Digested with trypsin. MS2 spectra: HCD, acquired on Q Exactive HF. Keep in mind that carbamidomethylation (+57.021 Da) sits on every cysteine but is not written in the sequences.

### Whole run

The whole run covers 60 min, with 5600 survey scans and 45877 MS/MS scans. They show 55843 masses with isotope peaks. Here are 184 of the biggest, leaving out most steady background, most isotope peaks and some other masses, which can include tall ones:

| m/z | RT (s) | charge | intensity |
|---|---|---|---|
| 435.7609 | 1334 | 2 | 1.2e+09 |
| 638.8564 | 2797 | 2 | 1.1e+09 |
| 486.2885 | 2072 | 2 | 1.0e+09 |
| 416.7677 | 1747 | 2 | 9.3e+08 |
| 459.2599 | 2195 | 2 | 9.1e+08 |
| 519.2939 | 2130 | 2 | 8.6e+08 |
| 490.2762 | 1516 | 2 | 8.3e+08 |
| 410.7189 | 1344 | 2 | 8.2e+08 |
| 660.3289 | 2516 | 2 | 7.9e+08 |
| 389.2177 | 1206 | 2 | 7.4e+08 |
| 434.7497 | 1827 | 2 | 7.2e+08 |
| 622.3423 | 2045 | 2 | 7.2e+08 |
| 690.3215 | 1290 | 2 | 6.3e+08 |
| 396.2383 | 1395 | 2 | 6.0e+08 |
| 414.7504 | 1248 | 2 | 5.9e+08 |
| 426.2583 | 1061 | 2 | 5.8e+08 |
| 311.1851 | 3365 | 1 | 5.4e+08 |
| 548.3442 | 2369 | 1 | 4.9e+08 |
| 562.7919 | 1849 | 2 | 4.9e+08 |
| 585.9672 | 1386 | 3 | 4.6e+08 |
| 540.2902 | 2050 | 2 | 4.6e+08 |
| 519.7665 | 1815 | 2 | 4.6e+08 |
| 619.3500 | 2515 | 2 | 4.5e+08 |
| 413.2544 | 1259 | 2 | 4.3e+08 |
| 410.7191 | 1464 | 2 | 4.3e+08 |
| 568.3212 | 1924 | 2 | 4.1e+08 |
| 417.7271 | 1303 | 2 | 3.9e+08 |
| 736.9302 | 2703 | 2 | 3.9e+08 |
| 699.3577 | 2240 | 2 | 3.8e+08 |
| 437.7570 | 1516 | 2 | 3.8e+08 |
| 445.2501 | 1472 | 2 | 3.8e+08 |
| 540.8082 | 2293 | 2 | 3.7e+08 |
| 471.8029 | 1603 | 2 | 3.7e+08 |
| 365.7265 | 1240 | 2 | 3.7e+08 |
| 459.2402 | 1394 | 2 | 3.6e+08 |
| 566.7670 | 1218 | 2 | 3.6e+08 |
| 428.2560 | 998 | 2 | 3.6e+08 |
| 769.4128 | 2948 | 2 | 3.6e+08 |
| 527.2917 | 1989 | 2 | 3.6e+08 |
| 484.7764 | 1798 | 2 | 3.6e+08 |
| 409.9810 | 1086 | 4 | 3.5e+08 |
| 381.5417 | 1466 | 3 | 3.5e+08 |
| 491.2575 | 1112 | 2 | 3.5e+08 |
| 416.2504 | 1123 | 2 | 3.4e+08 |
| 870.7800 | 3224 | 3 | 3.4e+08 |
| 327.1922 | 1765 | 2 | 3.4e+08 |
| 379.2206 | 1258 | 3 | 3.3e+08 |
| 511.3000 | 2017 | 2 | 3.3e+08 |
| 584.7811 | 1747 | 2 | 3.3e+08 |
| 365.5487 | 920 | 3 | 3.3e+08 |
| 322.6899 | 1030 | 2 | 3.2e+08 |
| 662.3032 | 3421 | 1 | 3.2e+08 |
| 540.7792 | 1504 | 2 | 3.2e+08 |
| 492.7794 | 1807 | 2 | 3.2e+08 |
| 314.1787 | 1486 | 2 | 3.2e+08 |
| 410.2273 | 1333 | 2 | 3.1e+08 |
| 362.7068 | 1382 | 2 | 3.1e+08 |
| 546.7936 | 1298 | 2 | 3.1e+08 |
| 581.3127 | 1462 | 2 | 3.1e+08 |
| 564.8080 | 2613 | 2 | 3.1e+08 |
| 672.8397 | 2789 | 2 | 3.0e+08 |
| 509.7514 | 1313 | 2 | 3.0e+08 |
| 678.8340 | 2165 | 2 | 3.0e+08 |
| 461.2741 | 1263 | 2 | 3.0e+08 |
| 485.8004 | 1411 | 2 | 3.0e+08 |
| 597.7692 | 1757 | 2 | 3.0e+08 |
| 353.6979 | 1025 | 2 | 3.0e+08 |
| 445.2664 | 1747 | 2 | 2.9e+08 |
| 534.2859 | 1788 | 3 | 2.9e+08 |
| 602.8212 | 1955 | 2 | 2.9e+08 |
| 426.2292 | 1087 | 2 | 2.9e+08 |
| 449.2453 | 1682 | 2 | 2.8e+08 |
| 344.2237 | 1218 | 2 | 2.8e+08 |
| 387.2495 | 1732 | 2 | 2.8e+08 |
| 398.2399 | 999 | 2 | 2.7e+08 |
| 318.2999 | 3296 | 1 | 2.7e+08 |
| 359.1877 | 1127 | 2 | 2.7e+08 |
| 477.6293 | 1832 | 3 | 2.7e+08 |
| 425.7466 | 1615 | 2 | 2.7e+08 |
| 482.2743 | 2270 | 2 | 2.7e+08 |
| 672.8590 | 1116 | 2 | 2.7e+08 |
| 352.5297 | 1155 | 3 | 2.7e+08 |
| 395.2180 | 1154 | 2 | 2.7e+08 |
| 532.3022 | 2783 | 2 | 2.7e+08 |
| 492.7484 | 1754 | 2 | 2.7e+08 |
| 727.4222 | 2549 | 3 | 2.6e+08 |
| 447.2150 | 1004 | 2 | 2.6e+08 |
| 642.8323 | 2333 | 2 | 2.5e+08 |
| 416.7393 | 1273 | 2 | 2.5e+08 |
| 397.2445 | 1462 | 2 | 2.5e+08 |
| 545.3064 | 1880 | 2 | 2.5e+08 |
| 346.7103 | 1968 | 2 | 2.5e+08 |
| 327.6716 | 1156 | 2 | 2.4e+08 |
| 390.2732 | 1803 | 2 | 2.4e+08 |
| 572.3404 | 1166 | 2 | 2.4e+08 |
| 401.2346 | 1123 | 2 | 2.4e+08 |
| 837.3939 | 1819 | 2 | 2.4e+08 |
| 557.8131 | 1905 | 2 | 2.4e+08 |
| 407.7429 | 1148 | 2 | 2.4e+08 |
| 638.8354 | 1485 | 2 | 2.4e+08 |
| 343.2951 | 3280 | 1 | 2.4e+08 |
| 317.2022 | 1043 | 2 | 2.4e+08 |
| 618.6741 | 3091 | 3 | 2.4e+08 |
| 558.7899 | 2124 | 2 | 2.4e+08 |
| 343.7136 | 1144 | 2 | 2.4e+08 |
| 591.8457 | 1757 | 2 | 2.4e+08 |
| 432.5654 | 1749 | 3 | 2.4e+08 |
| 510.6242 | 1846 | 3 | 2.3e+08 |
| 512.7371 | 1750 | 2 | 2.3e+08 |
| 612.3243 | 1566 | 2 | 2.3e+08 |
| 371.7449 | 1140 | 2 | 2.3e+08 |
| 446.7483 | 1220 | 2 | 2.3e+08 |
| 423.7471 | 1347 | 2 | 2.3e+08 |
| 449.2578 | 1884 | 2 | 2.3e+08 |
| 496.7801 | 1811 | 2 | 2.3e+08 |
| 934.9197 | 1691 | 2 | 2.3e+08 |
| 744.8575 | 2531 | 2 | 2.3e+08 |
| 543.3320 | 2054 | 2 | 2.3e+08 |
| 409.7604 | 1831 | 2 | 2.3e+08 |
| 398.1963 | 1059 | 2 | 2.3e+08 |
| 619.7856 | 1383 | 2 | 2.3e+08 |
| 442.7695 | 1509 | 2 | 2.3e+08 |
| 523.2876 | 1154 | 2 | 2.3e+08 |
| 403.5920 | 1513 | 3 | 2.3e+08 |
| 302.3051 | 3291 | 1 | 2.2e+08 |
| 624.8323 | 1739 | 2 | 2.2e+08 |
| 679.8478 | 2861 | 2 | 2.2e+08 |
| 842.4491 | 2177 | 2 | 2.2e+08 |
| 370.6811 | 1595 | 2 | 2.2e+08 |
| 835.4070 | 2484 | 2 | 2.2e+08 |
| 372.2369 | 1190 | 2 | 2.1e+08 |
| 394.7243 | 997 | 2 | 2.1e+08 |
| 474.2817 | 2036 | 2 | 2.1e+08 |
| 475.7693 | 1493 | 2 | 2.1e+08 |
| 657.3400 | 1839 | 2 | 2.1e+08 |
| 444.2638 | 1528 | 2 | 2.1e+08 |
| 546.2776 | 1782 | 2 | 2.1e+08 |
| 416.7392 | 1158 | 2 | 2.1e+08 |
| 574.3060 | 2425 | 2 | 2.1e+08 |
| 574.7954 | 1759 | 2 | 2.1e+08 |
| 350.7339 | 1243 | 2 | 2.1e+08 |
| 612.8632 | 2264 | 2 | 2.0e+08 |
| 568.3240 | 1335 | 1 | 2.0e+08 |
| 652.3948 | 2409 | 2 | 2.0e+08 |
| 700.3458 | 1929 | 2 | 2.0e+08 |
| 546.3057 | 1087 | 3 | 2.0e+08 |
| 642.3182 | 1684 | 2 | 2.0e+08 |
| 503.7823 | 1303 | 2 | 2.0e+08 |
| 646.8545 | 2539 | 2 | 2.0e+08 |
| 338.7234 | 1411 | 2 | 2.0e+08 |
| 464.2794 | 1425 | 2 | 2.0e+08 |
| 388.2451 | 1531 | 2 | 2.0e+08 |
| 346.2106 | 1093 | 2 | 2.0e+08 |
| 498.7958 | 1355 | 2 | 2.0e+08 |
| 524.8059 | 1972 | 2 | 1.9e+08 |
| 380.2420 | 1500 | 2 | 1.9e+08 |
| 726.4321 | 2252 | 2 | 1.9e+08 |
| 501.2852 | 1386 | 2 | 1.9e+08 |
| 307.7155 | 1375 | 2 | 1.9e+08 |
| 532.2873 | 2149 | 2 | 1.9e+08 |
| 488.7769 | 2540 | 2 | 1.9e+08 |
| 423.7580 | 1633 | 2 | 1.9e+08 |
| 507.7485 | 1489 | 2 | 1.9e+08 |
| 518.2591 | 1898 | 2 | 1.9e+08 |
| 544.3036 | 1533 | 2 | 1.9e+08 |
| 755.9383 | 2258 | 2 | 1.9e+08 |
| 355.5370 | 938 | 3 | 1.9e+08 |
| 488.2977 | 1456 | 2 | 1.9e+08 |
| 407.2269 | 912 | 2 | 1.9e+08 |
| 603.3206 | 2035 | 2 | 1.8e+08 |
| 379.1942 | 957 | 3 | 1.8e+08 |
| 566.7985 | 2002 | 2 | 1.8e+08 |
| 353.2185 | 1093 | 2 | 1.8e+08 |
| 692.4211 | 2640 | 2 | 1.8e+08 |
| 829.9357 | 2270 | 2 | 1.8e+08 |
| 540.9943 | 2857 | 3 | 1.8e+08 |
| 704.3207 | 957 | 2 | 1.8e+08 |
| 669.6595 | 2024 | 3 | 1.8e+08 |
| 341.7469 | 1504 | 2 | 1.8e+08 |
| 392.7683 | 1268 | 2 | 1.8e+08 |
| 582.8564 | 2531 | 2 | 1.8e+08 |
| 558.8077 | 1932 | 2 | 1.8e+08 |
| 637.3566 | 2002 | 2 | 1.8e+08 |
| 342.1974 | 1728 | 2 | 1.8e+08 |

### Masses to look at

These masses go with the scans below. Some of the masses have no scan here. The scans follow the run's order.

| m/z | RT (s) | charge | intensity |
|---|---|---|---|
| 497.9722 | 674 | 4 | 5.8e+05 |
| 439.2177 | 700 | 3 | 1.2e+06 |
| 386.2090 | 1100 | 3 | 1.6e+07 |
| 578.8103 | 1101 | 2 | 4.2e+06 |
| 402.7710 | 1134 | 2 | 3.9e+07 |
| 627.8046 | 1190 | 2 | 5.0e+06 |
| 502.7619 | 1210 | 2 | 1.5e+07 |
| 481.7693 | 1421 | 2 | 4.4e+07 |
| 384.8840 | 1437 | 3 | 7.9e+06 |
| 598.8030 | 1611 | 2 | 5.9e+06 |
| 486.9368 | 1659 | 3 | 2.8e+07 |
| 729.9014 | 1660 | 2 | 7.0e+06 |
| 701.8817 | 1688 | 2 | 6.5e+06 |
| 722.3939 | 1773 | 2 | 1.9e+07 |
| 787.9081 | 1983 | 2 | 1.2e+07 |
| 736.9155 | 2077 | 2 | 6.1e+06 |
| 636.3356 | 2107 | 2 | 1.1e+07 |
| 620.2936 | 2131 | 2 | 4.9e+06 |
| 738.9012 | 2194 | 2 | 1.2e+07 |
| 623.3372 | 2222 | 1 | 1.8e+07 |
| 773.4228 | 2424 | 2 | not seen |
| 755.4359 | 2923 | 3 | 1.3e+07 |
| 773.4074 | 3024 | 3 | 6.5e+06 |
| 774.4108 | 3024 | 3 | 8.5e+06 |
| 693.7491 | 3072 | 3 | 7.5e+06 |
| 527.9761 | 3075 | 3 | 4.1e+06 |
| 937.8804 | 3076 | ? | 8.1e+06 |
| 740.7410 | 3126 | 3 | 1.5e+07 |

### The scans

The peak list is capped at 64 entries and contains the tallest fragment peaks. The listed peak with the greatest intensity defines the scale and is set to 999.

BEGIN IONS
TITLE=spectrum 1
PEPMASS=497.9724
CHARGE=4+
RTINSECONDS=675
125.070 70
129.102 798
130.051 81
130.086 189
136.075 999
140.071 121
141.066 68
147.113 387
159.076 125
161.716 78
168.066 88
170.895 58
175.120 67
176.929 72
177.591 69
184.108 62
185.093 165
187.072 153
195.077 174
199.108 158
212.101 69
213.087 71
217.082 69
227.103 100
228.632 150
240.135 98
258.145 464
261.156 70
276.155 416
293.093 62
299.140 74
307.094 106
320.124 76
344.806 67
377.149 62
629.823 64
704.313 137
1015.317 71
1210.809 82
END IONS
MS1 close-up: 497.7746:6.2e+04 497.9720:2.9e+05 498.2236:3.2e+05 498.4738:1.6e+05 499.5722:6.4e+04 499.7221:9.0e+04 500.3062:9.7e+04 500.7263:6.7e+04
Marked peaks: -
Suggested sequence: no peptide assigned

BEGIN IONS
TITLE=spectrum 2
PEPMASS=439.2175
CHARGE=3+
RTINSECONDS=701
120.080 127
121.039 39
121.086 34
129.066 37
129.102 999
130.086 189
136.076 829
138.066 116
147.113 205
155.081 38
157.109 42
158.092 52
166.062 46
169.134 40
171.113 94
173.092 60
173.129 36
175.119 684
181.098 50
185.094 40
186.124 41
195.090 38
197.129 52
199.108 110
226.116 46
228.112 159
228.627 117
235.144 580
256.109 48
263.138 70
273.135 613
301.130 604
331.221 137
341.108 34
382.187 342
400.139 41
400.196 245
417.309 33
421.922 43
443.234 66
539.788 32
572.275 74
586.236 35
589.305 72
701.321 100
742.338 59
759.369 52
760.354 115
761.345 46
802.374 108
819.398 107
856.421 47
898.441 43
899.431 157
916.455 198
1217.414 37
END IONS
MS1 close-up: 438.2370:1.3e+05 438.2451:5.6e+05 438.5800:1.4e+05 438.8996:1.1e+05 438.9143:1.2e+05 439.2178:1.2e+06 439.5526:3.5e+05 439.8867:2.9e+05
Marked peaks:
y1 +R	175.119
y2 +R	331.221
y4 +EE	589.305
y6 +TE	819.398
y7 +P	916.455
b2 +HY	301.130
b3 +V	400.196
y1-18	157.109
y1-17	158.092
y3-17	443.234
y4-17	572.275
y5-17	701.321
y6-17	802.374
y7-18	898.441
y7-17	899.431
b3-18	382.187
a2	273.135
internal VP-28	169.134
internal PT-28	171.113
internal PT-18	181.098
internal VP	197.129
internal PT	199.108
internal YV-28	235.144
internal YV	263.138
internal PTEEE	586.236
internal PTEEER	742.338
imm(Y)	136.076
Suggested sequence: HYVPTEEERR, probability 99%

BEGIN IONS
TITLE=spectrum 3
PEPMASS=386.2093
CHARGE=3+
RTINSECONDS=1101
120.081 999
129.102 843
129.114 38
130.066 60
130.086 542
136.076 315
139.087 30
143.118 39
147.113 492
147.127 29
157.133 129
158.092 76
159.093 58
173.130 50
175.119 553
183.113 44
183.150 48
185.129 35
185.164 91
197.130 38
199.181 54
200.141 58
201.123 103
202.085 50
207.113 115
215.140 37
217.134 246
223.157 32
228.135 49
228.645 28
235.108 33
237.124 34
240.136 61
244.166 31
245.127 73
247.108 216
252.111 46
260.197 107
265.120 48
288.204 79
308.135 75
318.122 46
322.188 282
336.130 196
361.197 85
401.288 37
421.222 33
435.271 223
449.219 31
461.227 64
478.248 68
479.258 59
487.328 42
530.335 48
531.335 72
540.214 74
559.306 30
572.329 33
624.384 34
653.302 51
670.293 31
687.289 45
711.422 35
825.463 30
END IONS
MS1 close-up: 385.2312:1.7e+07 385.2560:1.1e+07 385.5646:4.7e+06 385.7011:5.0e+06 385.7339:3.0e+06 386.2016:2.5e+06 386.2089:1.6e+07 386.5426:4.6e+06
Marked peaks:
y1 +K	147.113
y2 +L	260.197
y4 +NL	487.328
y4^2+	244.166
y5 +H	624.384
y6 +S	711.422
y7 +N	825.463
b2 +PF	245.127
b6	670.293
b8^2+ +NL	449.219
y1-18	129.102
y1-17	130.086
a2	217.134
imm(F)	120.081
Suggested sequence: PFSNSHNLLK, probability 99%

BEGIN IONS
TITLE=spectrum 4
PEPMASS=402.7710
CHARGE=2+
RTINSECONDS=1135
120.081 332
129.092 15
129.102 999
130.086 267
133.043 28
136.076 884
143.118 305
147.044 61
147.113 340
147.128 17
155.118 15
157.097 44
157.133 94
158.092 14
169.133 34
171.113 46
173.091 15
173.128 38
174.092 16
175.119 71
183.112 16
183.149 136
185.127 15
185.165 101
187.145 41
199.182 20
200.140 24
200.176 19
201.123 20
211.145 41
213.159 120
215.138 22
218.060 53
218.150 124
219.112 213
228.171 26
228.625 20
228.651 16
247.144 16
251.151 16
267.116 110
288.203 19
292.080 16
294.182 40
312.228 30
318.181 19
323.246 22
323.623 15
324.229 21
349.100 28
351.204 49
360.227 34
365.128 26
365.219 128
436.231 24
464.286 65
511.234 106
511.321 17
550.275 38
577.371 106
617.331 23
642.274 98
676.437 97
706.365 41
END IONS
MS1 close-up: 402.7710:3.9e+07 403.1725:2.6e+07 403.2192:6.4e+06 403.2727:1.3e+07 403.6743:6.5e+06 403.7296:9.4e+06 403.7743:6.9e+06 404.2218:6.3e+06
Marked peaks:
y1 +K	147.113
y2 +A	218.150
y3 +F	365.219
y4 +V	464.286
y5 +L	577.371
y6 +V	676.437
b2 +KV	228.171
y1-18	129.102
y1-17	130.086
y2-18	200.140
y2-17	201.123
b2-17	211.145
b3-18	323.246
b3-17	324.229
a2	200.176
internal VLV	312.228
internal VFA	318.181
internal LVF	360.227
imm(F)	120.081
Suggested sequence: KVLVFAK, probability 99%

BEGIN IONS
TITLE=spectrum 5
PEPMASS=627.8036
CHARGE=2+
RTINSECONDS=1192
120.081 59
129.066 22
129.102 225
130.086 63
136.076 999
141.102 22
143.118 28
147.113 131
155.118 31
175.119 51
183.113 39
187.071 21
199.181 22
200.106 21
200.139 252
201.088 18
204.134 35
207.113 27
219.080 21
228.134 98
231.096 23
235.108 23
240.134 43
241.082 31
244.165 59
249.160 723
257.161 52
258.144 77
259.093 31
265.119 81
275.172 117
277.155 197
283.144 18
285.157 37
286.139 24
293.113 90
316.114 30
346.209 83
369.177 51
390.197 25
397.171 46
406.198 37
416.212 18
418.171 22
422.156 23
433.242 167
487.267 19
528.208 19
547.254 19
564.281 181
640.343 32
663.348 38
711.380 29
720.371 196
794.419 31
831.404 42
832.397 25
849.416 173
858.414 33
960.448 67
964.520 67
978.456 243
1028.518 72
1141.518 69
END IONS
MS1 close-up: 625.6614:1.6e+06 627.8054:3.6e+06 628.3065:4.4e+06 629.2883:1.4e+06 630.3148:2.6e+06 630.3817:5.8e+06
Marked peaks:
y1 +K	147.113
y2 +Q	275.172
y3 +A	346.209
y4 +S	433.242
y5 +M	564.281
y6 +V	663.348
y7 +G	720.371
y8 +E	849.416
y9 +E	978.456
y10 +Y	1141.518
b2 +LY	277.155
b3 +E	406.198
y1-18	129.102
y1-17	130.086
y2-18	257.161
y2-17	258.144
y4-17	416.212
y5-17	547.254
y8-18	831.404
y9-18	960.448
a2	249.160
internal EG	187.071
internal MS	219.080
internal EE-28	231.096
internal EE-18	241.082
internal EE	259.093
internal YE-28	265.119
internal EGV	286.139
internal YE	293.113
internal EEG	316.114
internal YEE	422.156
imm(Y)	136.076
Suggested sequence: LYEEGVMSAQK, probability 99%

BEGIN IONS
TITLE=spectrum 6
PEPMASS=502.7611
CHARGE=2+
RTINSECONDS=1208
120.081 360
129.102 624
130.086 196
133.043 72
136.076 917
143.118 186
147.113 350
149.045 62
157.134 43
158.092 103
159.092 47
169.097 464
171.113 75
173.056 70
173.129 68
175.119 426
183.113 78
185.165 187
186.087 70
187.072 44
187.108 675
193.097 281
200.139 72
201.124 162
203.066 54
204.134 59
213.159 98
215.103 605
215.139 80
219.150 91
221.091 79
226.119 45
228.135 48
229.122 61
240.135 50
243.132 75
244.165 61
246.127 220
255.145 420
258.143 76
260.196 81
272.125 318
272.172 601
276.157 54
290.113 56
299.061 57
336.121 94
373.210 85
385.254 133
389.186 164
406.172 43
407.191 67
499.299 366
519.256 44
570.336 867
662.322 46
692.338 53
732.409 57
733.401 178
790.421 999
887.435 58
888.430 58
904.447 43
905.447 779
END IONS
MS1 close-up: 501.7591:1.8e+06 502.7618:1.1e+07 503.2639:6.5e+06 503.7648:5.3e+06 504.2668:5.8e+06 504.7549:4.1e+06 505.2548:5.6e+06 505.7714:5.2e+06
Marked peaks:
y1 +R	175.119
y2 +P	272.172
y3 +I	385.254
y4 +N	499.299
y5 +A	570.336
y6 +Y	733.401
y7 +G	790.421
y8 +D	905.447
b2 +VD	215.103
b3 +G	272.125
y1-17	158.092
y2-17	255.145
y8-18	887.435
y8-17	888.430
a2	187.108
internal DG	173.056
internal AN	186.087
internal GY-28	193.097
internal NI-28	200.139
internal GY	221.091
internal NI	228.135
internal DGY	336.121
internal GYAN	406.172
imm(Y)	136.076
Suggested sequence: VDGYANIPR, probability 99%

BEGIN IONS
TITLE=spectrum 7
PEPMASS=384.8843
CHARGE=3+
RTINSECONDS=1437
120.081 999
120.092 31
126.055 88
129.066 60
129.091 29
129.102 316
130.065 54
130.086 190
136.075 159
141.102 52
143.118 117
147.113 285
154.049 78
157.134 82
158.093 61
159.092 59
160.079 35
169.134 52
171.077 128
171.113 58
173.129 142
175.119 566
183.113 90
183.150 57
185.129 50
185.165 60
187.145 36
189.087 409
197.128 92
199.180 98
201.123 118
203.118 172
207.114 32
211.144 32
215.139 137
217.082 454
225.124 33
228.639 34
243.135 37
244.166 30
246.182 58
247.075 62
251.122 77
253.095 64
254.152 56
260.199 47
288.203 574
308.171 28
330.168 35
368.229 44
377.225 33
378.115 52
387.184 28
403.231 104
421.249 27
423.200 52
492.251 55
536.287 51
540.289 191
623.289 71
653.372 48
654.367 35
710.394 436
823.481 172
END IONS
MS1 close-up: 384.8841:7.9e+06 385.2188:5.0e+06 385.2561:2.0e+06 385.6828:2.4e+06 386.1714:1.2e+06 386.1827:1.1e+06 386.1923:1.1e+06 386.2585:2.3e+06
Marked peaks:
y1 +R	175.119
y2 +L	288.203
y3 +D	403.231
y4 +H	540.289
y5 +L	653.372
y6 +G	710.394
y7 +I	823.481
b2 +IS	201.123
b3 +E	330.168
y1-17	158.093
b2-18	183.113
a2	173.129
internal GLH	308.171
internal SEIG	387.184
internal GLHD	423.200
Suggested sequence: ISEIGLHDLR, probability 99%

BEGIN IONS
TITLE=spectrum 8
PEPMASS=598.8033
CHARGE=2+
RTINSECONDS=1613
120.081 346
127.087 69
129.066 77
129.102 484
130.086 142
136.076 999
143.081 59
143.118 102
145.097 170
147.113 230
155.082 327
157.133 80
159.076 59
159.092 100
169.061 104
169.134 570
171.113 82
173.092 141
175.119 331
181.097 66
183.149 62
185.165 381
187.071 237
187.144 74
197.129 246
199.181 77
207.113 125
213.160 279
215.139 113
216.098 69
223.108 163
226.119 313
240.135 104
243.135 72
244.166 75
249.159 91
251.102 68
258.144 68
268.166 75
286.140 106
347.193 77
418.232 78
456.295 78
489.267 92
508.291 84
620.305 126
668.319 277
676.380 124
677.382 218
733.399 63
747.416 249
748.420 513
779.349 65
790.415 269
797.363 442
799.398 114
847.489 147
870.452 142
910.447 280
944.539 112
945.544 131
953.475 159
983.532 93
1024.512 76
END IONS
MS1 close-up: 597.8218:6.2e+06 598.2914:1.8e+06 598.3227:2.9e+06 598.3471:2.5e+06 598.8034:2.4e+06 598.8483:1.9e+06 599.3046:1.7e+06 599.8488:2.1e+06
Marked peaks:
y1 +K	147.113
y3 +AE	347.193
y4 +A	418.232
y5 +A	489.267
y6 +M	620.305
y7 +L	733.399
y8 +G	790.415
y9 +Y	953.475
y10 +A	1024.512
b2 +AT	173.092
y1-18	129.102
y1-17	130.086
y2-18	258.144
b2-18	155.082
b3-18	226.119
a2	145.097
imm(Y)	136.076
Suggested sequence: ATAYGLMAAAEK, probability 99%

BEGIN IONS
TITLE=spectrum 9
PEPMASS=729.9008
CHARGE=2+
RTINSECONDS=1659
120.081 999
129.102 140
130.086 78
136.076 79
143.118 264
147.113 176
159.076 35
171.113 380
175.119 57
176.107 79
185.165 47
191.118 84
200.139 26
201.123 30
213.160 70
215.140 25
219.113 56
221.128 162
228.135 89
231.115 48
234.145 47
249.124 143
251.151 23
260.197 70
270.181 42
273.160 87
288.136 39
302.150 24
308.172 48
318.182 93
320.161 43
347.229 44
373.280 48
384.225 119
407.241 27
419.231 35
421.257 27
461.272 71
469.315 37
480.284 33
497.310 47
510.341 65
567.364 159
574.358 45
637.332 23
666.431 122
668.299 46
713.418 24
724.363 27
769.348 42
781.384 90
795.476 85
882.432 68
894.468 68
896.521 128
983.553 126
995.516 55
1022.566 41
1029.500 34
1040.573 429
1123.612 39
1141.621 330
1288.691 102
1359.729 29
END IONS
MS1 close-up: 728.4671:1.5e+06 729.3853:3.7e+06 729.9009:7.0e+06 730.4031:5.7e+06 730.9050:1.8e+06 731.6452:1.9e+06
Marked peaks:
y1 +K	147.113
y2 +I	260.197
y3 +L	373.280
y4 +H	510.341
y5 +G	567.364
y6 +V	666.431
y7 +E	795.476
y8 +T	896.521
y9 +S	983.553
y10 +G	1040.573
y11 +T	1141.621
y12 +F	1288.691
y13 +A	1359.729
b2 +VA	171.113
b3 +F	318.182
b4 +T	419.231
y1-18	129.102
y1-17	130.086
y10-18	1022.566
y11-18	1123.612
a2	143.118
internal TG	159.076
internal AF-28	191.118
internal AF	219.113
internal FT-28	221.128
internal FT-18	231.115
internal FT	249.124
internal HL	251.151
internal AFT-18	302.150
internal GHL	308.172
internal AFT	320.161
internal VGHL	407.241
internal GHLI	421.257
imm(F)	120.081
Suggested sequence: VAFTGSTEVGHLIK, probability 99%

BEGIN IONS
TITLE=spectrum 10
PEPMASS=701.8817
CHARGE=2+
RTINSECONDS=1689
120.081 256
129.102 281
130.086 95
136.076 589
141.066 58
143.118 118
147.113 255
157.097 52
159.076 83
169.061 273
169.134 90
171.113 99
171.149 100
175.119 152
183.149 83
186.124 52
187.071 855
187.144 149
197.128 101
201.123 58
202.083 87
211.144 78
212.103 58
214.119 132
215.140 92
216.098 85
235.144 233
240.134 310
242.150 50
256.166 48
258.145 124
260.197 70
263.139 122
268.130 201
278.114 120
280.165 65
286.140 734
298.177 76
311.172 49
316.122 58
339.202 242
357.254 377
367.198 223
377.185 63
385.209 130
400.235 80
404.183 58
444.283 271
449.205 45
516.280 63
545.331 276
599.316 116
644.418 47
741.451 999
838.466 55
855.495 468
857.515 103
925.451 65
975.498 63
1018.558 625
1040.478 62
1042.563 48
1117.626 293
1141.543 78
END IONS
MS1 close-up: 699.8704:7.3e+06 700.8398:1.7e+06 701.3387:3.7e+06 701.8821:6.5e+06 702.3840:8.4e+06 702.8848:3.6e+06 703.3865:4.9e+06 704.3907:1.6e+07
Marked peaks:
y1 +K	147.113
y2 +I	260.197
y3 +P	357.254
y4 +S	444.283
y5 +T	545.331
y7 +PV	741.451
y8 +N	855.495
y9 +Y	1018.558
y10 +V	1117.626
b2 +EG	187.071
b3 +V	286.140
b4 +V	385.209
y1-18	129.102
y1-17	130.086
y8-17	838.466
b2-18	169.061
b3-18	268.130
b4-18	367.198
a2	159.076
a3	258.145
internal GV	157.097
internal PV-28	169.134
internal PI-28	183.149
internal PV	197.128
internal VT	201.123
internal PI	211.144
internal NP	212.103
internal VY-28	235.144
internal GVV	256.166
internal VY	263.139
internal YN	278.114
internal PVT-18	280.165
internal PVT	298.177
internal NPV	311.172
internal VYN	377.185
imm(Y)	136.076
Suggested sequence: EGVVYNPVTSPIK, probability 99%

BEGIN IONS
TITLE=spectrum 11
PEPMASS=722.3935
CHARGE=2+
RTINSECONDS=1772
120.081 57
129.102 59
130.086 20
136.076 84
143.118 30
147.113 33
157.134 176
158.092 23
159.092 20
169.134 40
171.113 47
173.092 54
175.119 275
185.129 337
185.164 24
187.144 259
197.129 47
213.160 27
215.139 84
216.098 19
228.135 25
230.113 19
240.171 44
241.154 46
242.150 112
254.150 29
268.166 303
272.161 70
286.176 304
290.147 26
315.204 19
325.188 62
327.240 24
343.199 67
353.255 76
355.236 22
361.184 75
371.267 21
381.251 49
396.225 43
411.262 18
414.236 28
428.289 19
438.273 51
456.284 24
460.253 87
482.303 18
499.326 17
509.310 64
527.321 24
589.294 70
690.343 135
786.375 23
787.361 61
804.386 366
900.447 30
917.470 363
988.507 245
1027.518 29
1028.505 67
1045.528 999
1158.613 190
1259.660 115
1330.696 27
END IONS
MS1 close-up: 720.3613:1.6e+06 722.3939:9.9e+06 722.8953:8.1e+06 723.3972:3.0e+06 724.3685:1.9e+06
Marked peaks:
y1 +R	175.119
y2 +D	290.147
y3 +A	361.184
y4 +V	460.253
y5 +E	589.294
y6 +T	690.343
y7 +N	804.386
y8 +L	917.470
y9 +A	988.507
y10 +G	1045.528
y11 +L	1158.613
y12 +T	1259.660
y13 +A	1330.696
b2 +LA	185.129
b3 +T	286.176
b5 +LG	456.284
b6 +A	527.321
y1-17	158.092
y7-18	786.375
y7-17	787.361
y8-17	900.447
y10-18	1027.518
y10-17	1028.505
b3-18	268.166
b4-18	381.251
b5-18	438.273
b6-18	509.310
a2	157.134
a5	428.289
a6	499.326
internal LG-28	143.118
internal LG	171.113
internal AT	173.092
internal TL-28	187.144
internal TL-18	197.129
internal TL	215.139
internal NT	216.098
internal LN	228.135
internal LGA	242.150
internal TLG-18	254.150
internal TLG	272.161
internal ATLG	343.199
internal LGAL	355.236
Suggested sequence: LATLGALNTEVADR, probability 99%

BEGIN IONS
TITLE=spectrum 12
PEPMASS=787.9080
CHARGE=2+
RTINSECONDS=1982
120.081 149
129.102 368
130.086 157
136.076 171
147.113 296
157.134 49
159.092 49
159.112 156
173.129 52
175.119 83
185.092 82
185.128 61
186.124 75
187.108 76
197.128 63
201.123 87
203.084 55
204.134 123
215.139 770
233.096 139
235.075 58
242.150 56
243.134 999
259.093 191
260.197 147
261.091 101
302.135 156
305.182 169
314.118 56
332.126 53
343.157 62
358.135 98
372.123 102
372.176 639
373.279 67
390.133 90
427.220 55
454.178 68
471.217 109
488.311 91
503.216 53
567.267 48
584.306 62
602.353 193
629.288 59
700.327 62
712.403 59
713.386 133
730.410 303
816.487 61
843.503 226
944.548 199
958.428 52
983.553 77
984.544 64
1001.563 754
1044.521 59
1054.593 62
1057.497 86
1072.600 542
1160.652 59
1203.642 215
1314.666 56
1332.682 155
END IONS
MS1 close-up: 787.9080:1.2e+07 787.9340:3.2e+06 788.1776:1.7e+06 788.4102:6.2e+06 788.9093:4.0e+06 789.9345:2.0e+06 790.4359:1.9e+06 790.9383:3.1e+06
Marked peaks:
y1 +K	147.113
y2 +L	260.197
y3 +I	373.279
y4 +D	488.311
y5 +N	602.353
y6 +Q	730.410
y8 +TI	944.548
y9 +G	1001.563
y10 +A	1072.600
y11 +M	1203.642
y12 +E	1332.682
b2 +LE	243.134
b3 +E	372.176
b4 +M	503.216
y1-18	129.102
y1-17	130.086
y6-18	712.403
y6-17	713.386
y9-18	983.553
y9-17	984.544
y10-18	1054.593
y12-18	1314.666
a2	215.139
internal MA	203.084
internal EM-28	233.096
internal IQ	242.150
internal EE	259.093
internal EM	261.091
internal EMA-18	314.118
internal EMA	332.126
internal QND	358.135
internal EEM-18	372.123
internal EEM	390.133
internal IQND	471.217
Suggested sequence: LEEMAGTIQNDILK, probability 99%
Probable second peptide in the scan: SVDLTDKGIDLITGK, charge 2, m/z 787.94; its peaks: b2 187.108, y2 204.134, b3 302.135, y3 305.182, y8 816.487, b10 1044.521, y11 1160.652

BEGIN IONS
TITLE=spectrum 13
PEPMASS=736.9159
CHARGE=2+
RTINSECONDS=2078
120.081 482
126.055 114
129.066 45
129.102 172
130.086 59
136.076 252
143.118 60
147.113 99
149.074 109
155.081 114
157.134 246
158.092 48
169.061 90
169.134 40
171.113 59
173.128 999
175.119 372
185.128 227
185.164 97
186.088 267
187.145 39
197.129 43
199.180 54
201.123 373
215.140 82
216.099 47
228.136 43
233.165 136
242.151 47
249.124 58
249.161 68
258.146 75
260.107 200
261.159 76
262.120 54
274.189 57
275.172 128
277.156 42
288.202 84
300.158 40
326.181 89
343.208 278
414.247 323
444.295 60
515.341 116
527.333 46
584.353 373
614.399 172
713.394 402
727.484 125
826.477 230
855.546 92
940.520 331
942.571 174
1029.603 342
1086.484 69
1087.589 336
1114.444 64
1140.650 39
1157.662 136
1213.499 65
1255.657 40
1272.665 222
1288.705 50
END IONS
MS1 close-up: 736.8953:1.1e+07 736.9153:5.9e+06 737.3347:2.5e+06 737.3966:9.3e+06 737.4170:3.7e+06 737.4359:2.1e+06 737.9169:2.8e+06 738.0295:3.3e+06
Marked peaks:
y1 +R	175.119
y2 +V	274.189
y4 +AV	444.295
y6 +VA	614.399
y7 +I	727.484
y8 +Q	855.546
y9 +S	942.571
y10 +S	1029.603
y11 +Q	1157.662
y12 +M	1288.705
b2 +AL	185.128
y1-17	158.092
y11-17	1140.650
a2	157.134
internal VAA	242.151
Suggested sequence: ALMQSSQIVAAVVR, probability 99%

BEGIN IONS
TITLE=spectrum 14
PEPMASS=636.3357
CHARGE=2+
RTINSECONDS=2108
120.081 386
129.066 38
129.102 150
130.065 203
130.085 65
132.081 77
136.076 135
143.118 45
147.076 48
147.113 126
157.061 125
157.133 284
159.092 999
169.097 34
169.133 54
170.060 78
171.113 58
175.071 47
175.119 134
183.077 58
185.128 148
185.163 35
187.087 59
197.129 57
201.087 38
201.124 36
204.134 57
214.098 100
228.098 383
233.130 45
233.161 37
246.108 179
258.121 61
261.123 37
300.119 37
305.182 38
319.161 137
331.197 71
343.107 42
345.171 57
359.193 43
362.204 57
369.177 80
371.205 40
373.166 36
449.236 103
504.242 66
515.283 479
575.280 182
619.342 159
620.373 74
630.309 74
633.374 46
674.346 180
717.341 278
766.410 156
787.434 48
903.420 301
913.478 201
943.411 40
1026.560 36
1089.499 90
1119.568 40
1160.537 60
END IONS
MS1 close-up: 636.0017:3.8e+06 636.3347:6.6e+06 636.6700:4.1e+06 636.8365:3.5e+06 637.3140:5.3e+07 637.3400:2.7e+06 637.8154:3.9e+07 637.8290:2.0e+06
Marked peaks:
y1 +K	147.113
y2 +G	204.134
y3 +T	305.182
y4 +G	362.204
y5 +S	449.236
y7 +GL	619.342
y8 +F	766.410
y9 +F	913.478
y10 +I	1026.560
b2 +SS	175.071
b3 +A	246.108
b4 +I	359.193
y1-18	129.102
y1-17	130.085
b2-18	157.061
b3-18	228.098
a2	147.076
a4	331.197
imm(F)	120.081
Suggested sequence: SSAIFFGLSGTGK, probability 99%

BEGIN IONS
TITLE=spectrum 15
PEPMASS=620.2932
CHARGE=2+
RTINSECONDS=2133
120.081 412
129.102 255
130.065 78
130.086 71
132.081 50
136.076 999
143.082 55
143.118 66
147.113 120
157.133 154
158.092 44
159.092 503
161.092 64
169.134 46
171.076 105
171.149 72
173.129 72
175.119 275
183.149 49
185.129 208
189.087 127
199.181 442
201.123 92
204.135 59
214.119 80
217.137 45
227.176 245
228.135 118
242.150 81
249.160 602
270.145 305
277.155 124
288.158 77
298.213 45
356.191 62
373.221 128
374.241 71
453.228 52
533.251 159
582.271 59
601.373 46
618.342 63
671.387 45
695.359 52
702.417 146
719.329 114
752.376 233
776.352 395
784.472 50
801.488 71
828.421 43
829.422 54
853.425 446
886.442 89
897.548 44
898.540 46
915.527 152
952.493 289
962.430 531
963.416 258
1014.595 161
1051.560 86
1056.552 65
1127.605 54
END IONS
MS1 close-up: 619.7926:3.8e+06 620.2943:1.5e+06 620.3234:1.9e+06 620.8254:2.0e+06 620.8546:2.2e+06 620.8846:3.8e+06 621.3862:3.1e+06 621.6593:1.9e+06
Marked peaks:
y1 +R	175.119
y3 +PT	373.221
y4 +C	533.251
y5 +W	719.329
y6 +G	776.352
y7 +W	962.430
b2 +YI	277.155
b7	963.416
y1-17	158.092
y3-17	356.191
a2	249.160
imm(Y)	136.076
imm(W)	159.092
Suggested sequence: YIWGWCPTR picked at isotope +1, probability 99%

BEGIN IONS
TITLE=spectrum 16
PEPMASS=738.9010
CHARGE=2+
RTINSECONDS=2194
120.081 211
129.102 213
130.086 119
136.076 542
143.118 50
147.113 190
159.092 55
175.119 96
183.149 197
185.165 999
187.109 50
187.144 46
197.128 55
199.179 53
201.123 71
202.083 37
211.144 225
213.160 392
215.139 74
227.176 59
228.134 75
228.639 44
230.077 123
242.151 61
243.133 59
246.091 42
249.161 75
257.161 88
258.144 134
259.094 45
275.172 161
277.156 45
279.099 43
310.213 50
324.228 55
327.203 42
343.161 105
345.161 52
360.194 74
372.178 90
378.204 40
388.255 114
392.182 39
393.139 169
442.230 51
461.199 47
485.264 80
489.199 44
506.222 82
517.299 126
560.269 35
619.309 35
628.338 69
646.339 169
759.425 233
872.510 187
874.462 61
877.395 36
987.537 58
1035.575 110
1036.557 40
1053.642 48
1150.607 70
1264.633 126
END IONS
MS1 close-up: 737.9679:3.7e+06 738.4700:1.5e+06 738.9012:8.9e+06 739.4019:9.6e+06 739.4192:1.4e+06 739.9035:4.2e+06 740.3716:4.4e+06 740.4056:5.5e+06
Marked peaks:
y1 +K	147.113
y2 +Q	275.172
y3 +I	388.255
y4 +E	517.299
y5 +E	646.339
y6 +L	759.425
y7 +L	872.510
y8 +Y	1035.575
y9 +D	1150.607
y10 +N	1264.633
b2 +VL	213.160
b3 +N	327.203
b4 +D	442.230
y1-18	129.102
y1-17	130.086
y2-18	257.161
y2-17	258.144
a2	185.165
internal LL-28	199.179
internal ND-28	202.083
internal LE-28	215.139
internal LL	227.176
internal LN	228.134
internal ND	230.077
internal IQ	242.151
internal LE	243.133
internal YL-28	249.161
internal EE	259.094
internal YL	277.156
internal DY	279.099
internal LND	343.161
internal LEE	372.178
internal DYL	392.182
internal NDY	393.139
internal LLEE	485.264
internal LNDY	506.222
imm(Y)	136.076
Suggested sequence: VLNDYLLEEIQK, probability 99%

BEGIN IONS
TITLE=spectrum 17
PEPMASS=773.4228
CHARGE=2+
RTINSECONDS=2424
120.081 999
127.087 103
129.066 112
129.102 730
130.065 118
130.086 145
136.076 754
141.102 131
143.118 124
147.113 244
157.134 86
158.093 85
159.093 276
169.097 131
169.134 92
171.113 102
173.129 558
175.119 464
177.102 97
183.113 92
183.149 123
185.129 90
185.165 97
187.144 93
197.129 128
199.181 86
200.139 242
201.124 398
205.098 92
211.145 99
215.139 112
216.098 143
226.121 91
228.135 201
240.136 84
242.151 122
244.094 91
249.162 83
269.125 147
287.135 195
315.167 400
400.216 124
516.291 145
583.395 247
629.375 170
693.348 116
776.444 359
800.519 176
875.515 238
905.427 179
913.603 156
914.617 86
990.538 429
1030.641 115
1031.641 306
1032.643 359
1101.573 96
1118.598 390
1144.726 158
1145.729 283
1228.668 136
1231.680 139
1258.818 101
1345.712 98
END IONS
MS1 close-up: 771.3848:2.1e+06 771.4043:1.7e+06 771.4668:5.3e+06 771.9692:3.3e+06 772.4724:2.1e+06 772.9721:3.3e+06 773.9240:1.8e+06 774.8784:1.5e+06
Marked peaks:
y1 +R	175.119
y4 +NQV	516.291
y5 +L	629.375
y6 +F	776.444
y7 +V	875.515
y8 +D	990.538
y9 +Q	1118.598
y10 +L	1231.680
b2 +SI	201.124
b3 +N	315.167
y1-17	158.093
y9-17	1101.573
b2-18	183.113
a2	173.129
imm(F)	120.081
Suggested sequence: SINLQDVFLNQVR, probability 99%

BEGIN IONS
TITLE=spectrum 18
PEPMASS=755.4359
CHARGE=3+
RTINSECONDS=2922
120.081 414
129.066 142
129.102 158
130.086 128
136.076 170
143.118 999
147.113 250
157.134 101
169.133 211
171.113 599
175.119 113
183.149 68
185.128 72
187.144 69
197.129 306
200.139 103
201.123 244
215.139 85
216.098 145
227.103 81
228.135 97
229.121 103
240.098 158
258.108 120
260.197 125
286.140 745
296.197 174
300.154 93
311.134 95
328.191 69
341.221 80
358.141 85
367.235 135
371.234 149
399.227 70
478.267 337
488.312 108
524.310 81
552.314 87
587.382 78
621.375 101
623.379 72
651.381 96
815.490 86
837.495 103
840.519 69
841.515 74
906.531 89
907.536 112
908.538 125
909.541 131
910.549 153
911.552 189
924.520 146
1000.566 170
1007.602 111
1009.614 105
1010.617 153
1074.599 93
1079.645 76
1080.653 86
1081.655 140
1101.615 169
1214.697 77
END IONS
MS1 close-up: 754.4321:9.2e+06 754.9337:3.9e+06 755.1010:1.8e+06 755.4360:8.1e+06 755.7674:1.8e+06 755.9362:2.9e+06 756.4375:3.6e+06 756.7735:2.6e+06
Marked peaks:
y1 +K	147.113
y2 +I	260.197
y3^2+ +L	187.144
y4 +D	488.312
y5 +V	587.382
y7 +DI	815.490
y9 +GQ	1000.566
y10 +T	1101.615
y11 +L	1214.697
b2 +AV	171.113
b3 +D	286.140
b4 +I	399.227
y1-18	129.102
y1-17	130.086
y19-17^2+	924.520
b5-18	478.267
a2	143.118
internal AG	129.066
internal PV-28	169.133
internal PV	197.129
internal LT	215.139
internal PVV	296.197
internal VVAA	341.221
internal PVVA	367.235
Suggested sequence: AVDIPVVAAGGVLTGQDIVDLIK picked at isotope +1, probability 99%

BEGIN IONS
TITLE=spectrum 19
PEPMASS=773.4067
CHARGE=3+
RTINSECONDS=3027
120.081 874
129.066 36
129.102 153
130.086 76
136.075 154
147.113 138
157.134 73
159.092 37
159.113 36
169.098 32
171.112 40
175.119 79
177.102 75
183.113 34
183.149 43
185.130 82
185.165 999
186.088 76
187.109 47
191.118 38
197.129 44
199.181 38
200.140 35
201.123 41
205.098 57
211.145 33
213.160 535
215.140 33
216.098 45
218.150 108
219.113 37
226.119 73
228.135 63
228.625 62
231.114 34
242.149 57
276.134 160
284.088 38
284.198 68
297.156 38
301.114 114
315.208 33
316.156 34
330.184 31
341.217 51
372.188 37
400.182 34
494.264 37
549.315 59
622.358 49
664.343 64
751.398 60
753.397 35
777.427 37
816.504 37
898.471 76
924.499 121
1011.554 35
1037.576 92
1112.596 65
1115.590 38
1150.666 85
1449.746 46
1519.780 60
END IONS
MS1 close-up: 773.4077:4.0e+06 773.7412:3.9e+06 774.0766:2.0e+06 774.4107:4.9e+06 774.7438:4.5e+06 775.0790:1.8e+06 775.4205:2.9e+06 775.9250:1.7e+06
Marked peaks:
y1 +K	147.113
y2 +A	218.150
y4 +FE	494.264
y5 +K	622.358
y6 +E	751.398
y7 +F	898.471
y8 +L	1011.554
y9 +T	1112.596
b2 +VL	213.160
b3 +A	284.198
b4 +G	341.217
y1-18	129.102
y1-17	130.086
y2-18	200.140
y2-17	201.123
a2	185.165
internal AG	129.066
internal LA-28	157.134
internal SV-28	159.113
internal SV-18	169.098
internal VA	171.112
internal GF-28	177.102
internal LA	185.130
internal SV	187.109
internal FA-28	191.118
internal TL-18	197.129
internal GF	205.098
internal TL	215.140
internal AGS	216.098
internal FA	219.113
internal LAG	242.149
internal AGF	276.134
imm(F)	120.081
Suggested sequence: VLAGFAGSVADAFTLFEKFEAK, probability 99%

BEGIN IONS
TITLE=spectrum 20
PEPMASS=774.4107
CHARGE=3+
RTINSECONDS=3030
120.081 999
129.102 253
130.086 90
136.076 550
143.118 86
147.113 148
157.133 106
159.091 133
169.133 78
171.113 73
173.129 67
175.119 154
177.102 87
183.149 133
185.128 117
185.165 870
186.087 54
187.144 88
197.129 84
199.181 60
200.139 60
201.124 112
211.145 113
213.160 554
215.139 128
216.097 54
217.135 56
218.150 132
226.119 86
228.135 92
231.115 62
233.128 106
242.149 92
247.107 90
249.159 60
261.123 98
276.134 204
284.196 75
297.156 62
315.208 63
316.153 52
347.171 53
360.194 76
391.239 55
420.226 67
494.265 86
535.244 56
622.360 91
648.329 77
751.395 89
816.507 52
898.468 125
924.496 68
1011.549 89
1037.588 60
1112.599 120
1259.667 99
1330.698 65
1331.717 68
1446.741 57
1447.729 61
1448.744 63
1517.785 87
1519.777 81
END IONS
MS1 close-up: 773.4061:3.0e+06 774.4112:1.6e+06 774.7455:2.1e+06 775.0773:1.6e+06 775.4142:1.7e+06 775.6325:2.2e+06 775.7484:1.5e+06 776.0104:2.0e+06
Marked peaks:
y1 +K	147.113
y2 +A	218.150
y4 +FE	494.265
y5 +K	622.360
y6 +E	751.395
y7 +F	898.468
y8 +L	1011.549
y9 +T	1112.599
y10 +F	1259.667
y11 +A	1330.698
b2 +VL	213.160
b3 +A	284.196
y1-18	129.102
y1-17	130.086
y2-18	200.139
y2-17	201.124
a2	185.165
internal VA-28	143.118
internal LA-28	157.133
internal VA	171.113
internal LA	185.128
internal TL-28	187.144
internal TL-18	197.129
internal TL	215.139
internal AGS	216.097
internal LAG	242.149
internal AGF	276.134
internal AGFA	347.171
imm(F)	120.081
Suggested sequence: VLAGFAGSVADAFTLFEKFEAK picked at isotope +3, probability 99%

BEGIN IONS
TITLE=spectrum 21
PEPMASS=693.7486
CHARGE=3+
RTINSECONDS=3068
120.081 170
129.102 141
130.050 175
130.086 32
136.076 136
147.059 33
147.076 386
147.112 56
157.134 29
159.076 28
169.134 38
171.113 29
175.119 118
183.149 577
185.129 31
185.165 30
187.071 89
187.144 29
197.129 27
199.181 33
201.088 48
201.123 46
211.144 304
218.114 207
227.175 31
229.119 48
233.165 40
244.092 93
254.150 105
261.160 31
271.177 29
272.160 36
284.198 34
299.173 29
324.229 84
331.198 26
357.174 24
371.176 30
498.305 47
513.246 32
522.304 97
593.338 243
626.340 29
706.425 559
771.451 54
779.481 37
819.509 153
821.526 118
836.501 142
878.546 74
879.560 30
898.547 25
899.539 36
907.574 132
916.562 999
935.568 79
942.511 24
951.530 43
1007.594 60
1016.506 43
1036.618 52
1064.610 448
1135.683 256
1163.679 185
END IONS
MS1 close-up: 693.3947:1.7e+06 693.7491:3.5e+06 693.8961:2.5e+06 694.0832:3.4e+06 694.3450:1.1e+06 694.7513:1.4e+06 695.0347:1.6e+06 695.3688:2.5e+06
Marked peaks:
y1 +R	175.119
y4 +SFL	522.304
y5 +A	593.338
y6 +L	706.425
y7 +I	819.509
y8 +P	916.562
b2 +ID	229.119
b4 +LR	498.305
b7 +PIL	821.526
b8 +G	878.546
b9 +E	1007.594
b10 +G	1064.610
b11 +V	1163.679
y2-17	271.177
y8-18	898.547
y8-17	899.539
a2	201.123
a10	1036.618
a11	1135.683
internal LA-28	157.134
internal AS	159.076
internal VP-28	169.134
internal LG	171.113
internal PI-28	183.149
internal LA	185.129
internal GE	187.071
internal VP	197.129
internal IL-28	199.181
internal PI	211.144
internal IL	227.175
internal FL-28	233.165
internal GEG	244.092
internal GVP	254.150
internal FL	261.160
internal LAS	272.160
internal ILG	284.198
internal PIL	324.229
internal LGEG	357.174
imm(F)	120.081
Suggested sequence: IDLRPILGEGVPILASFLR, probability 99%

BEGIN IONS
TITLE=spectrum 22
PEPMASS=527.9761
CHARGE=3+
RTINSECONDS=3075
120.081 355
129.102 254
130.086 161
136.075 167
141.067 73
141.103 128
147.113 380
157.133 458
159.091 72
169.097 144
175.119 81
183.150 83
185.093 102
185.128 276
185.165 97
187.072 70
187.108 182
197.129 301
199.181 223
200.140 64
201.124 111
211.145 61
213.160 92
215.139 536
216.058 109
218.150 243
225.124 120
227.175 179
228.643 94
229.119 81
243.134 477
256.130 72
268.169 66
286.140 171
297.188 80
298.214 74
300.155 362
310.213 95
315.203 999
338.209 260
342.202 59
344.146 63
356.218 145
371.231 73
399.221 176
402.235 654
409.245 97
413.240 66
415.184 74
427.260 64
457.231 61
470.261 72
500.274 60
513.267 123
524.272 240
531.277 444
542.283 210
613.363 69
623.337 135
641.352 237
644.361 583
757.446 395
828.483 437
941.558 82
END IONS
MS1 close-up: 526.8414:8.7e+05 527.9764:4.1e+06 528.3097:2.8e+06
Marked peaks: -
Suggested sequence: unknown

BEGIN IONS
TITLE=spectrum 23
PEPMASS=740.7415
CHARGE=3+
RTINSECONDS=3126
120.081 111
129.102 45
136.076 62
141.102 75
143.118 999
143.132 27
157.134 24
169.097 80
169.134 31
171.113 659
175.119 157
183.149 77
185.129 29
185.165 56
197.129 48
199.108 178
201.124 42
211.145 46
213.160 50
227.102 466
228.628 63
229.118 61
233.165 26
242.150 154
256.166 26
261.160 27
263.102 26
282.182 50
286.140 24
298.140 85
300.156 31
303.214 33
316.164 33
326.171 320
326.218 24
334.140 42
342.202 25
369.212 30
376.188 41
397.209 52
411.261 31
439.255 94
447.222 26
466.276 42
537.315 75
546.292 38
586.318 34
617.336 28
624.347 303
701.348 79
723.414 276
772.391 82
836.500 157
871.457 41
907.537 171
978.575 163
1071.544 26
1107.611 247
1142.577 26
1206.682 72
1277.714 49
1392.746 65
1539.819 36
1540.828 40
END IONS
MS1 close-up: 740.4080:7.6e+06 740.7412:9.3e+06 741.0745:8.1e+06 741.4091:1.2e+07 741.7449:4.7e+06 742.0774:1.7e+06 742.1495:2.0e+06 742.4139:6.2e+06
Marked peaks:
y1 +R	175.119
y2 +K	303.214
y3 +Y	466.276
y4 +A	537.315
y5 +S	624.347
y6 +V	723.414
y7 +L	836.500
y8 +A	907.537
y9 +A	978.575
y10 +E	1107.611
y11 +V	1206.682
y12 +A	1277.714
y13 +D	1392.746
y14 +F	1539.819
b2 +GI	171.113
b3 +A	242.150
a2	143.118
internal AP-28	141.102
internal IA-28	157.134
internal AP	169.097
internal IA	185.129
internal VL-28	185.165
internal PE-28	199.108
internal EV-28	201.124
internal VL	213.160
internal PE	227.102
internal EV	229.118
internal LF-28	233.165
internal AAL	256.166
internal LF	261.160
internal FD	263.102
internal IAP	282.182
internal DAV	286.140
internal APE	298.140
internal AVE	300.156
internal PEV	326.171
internal FDA	334.140
internal EVL	342.202
internal LFD	376.188
internal APEV	397.209
internal PEVL	439.255
internal LFDA	447.222
internal PEVLFD	701.348
imm(F)	120.081
imm(Y)	136.076
y14 isotope	1540.828
Suggested sequence: GIAPEVLFDAVEAALVSAYKR picked at isotope +1, probability 99%

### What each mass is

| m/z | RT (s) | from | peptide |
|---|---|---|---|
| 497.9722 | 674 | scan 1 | unassigned |
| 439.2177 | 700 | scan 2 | HYVPTEEERR |
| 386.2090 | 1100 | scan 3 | PFSNSHNLLK |
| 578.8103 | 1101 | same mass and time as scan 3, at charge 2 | PFSNSHNLLK |
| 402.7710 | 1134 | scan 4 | KVLVFAK |
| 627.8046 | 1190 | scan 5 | LYEEGVMSAQK |
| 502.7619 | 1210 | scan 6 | VDGYANIPR |
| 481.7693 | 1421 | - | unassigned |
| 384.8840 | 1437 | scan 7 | ISEIGLHDLR |
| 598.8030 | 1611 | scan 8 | ATAYGLMAAAEK |
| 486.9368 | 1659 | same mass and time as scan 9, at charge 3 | VAFTGSTEVGHLIK |
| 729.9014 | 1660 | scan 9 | VAFTGSTEVGHLIK |
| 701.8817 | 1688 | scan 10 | EGVVYNPVTSPIK |
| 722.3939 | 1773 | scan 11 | LATLGALNTEVADR |
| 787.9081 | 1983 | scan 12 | LEEMAGTIQNDILK |
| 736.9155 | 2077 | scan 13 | ALMQSSQIVAAVVR |
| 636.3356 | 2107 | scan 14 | SSAIFFGLSGTGK |
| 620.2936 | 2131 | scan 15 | YIWGWCPTR picked at isotope +1 |
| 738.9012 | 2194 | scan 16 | VLNDYLLEEIQK |
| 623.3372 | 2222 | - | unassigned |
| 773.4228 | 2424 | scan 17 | SINLQDVFLNQVR |
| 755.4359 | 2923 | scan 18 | AVDIPVVAAGGVLTGQDIVDLIK picked at isotope +1 |
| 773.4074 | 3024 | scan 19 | VLAGFAGSVADAFTLFEKFEAK |
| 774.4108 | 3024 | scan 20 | VLAGFAGSVADAFTLFEKFEAK picked at isotope +3 |
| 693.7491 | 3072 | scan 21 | IDLRPILGEGVPILASFLR |
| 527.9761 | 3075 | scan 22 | unassigned |
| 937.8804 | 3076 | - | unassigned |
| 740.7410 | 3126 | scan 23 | GIAPEVLFDAVEAALVSAYKR picked at isotope +1 |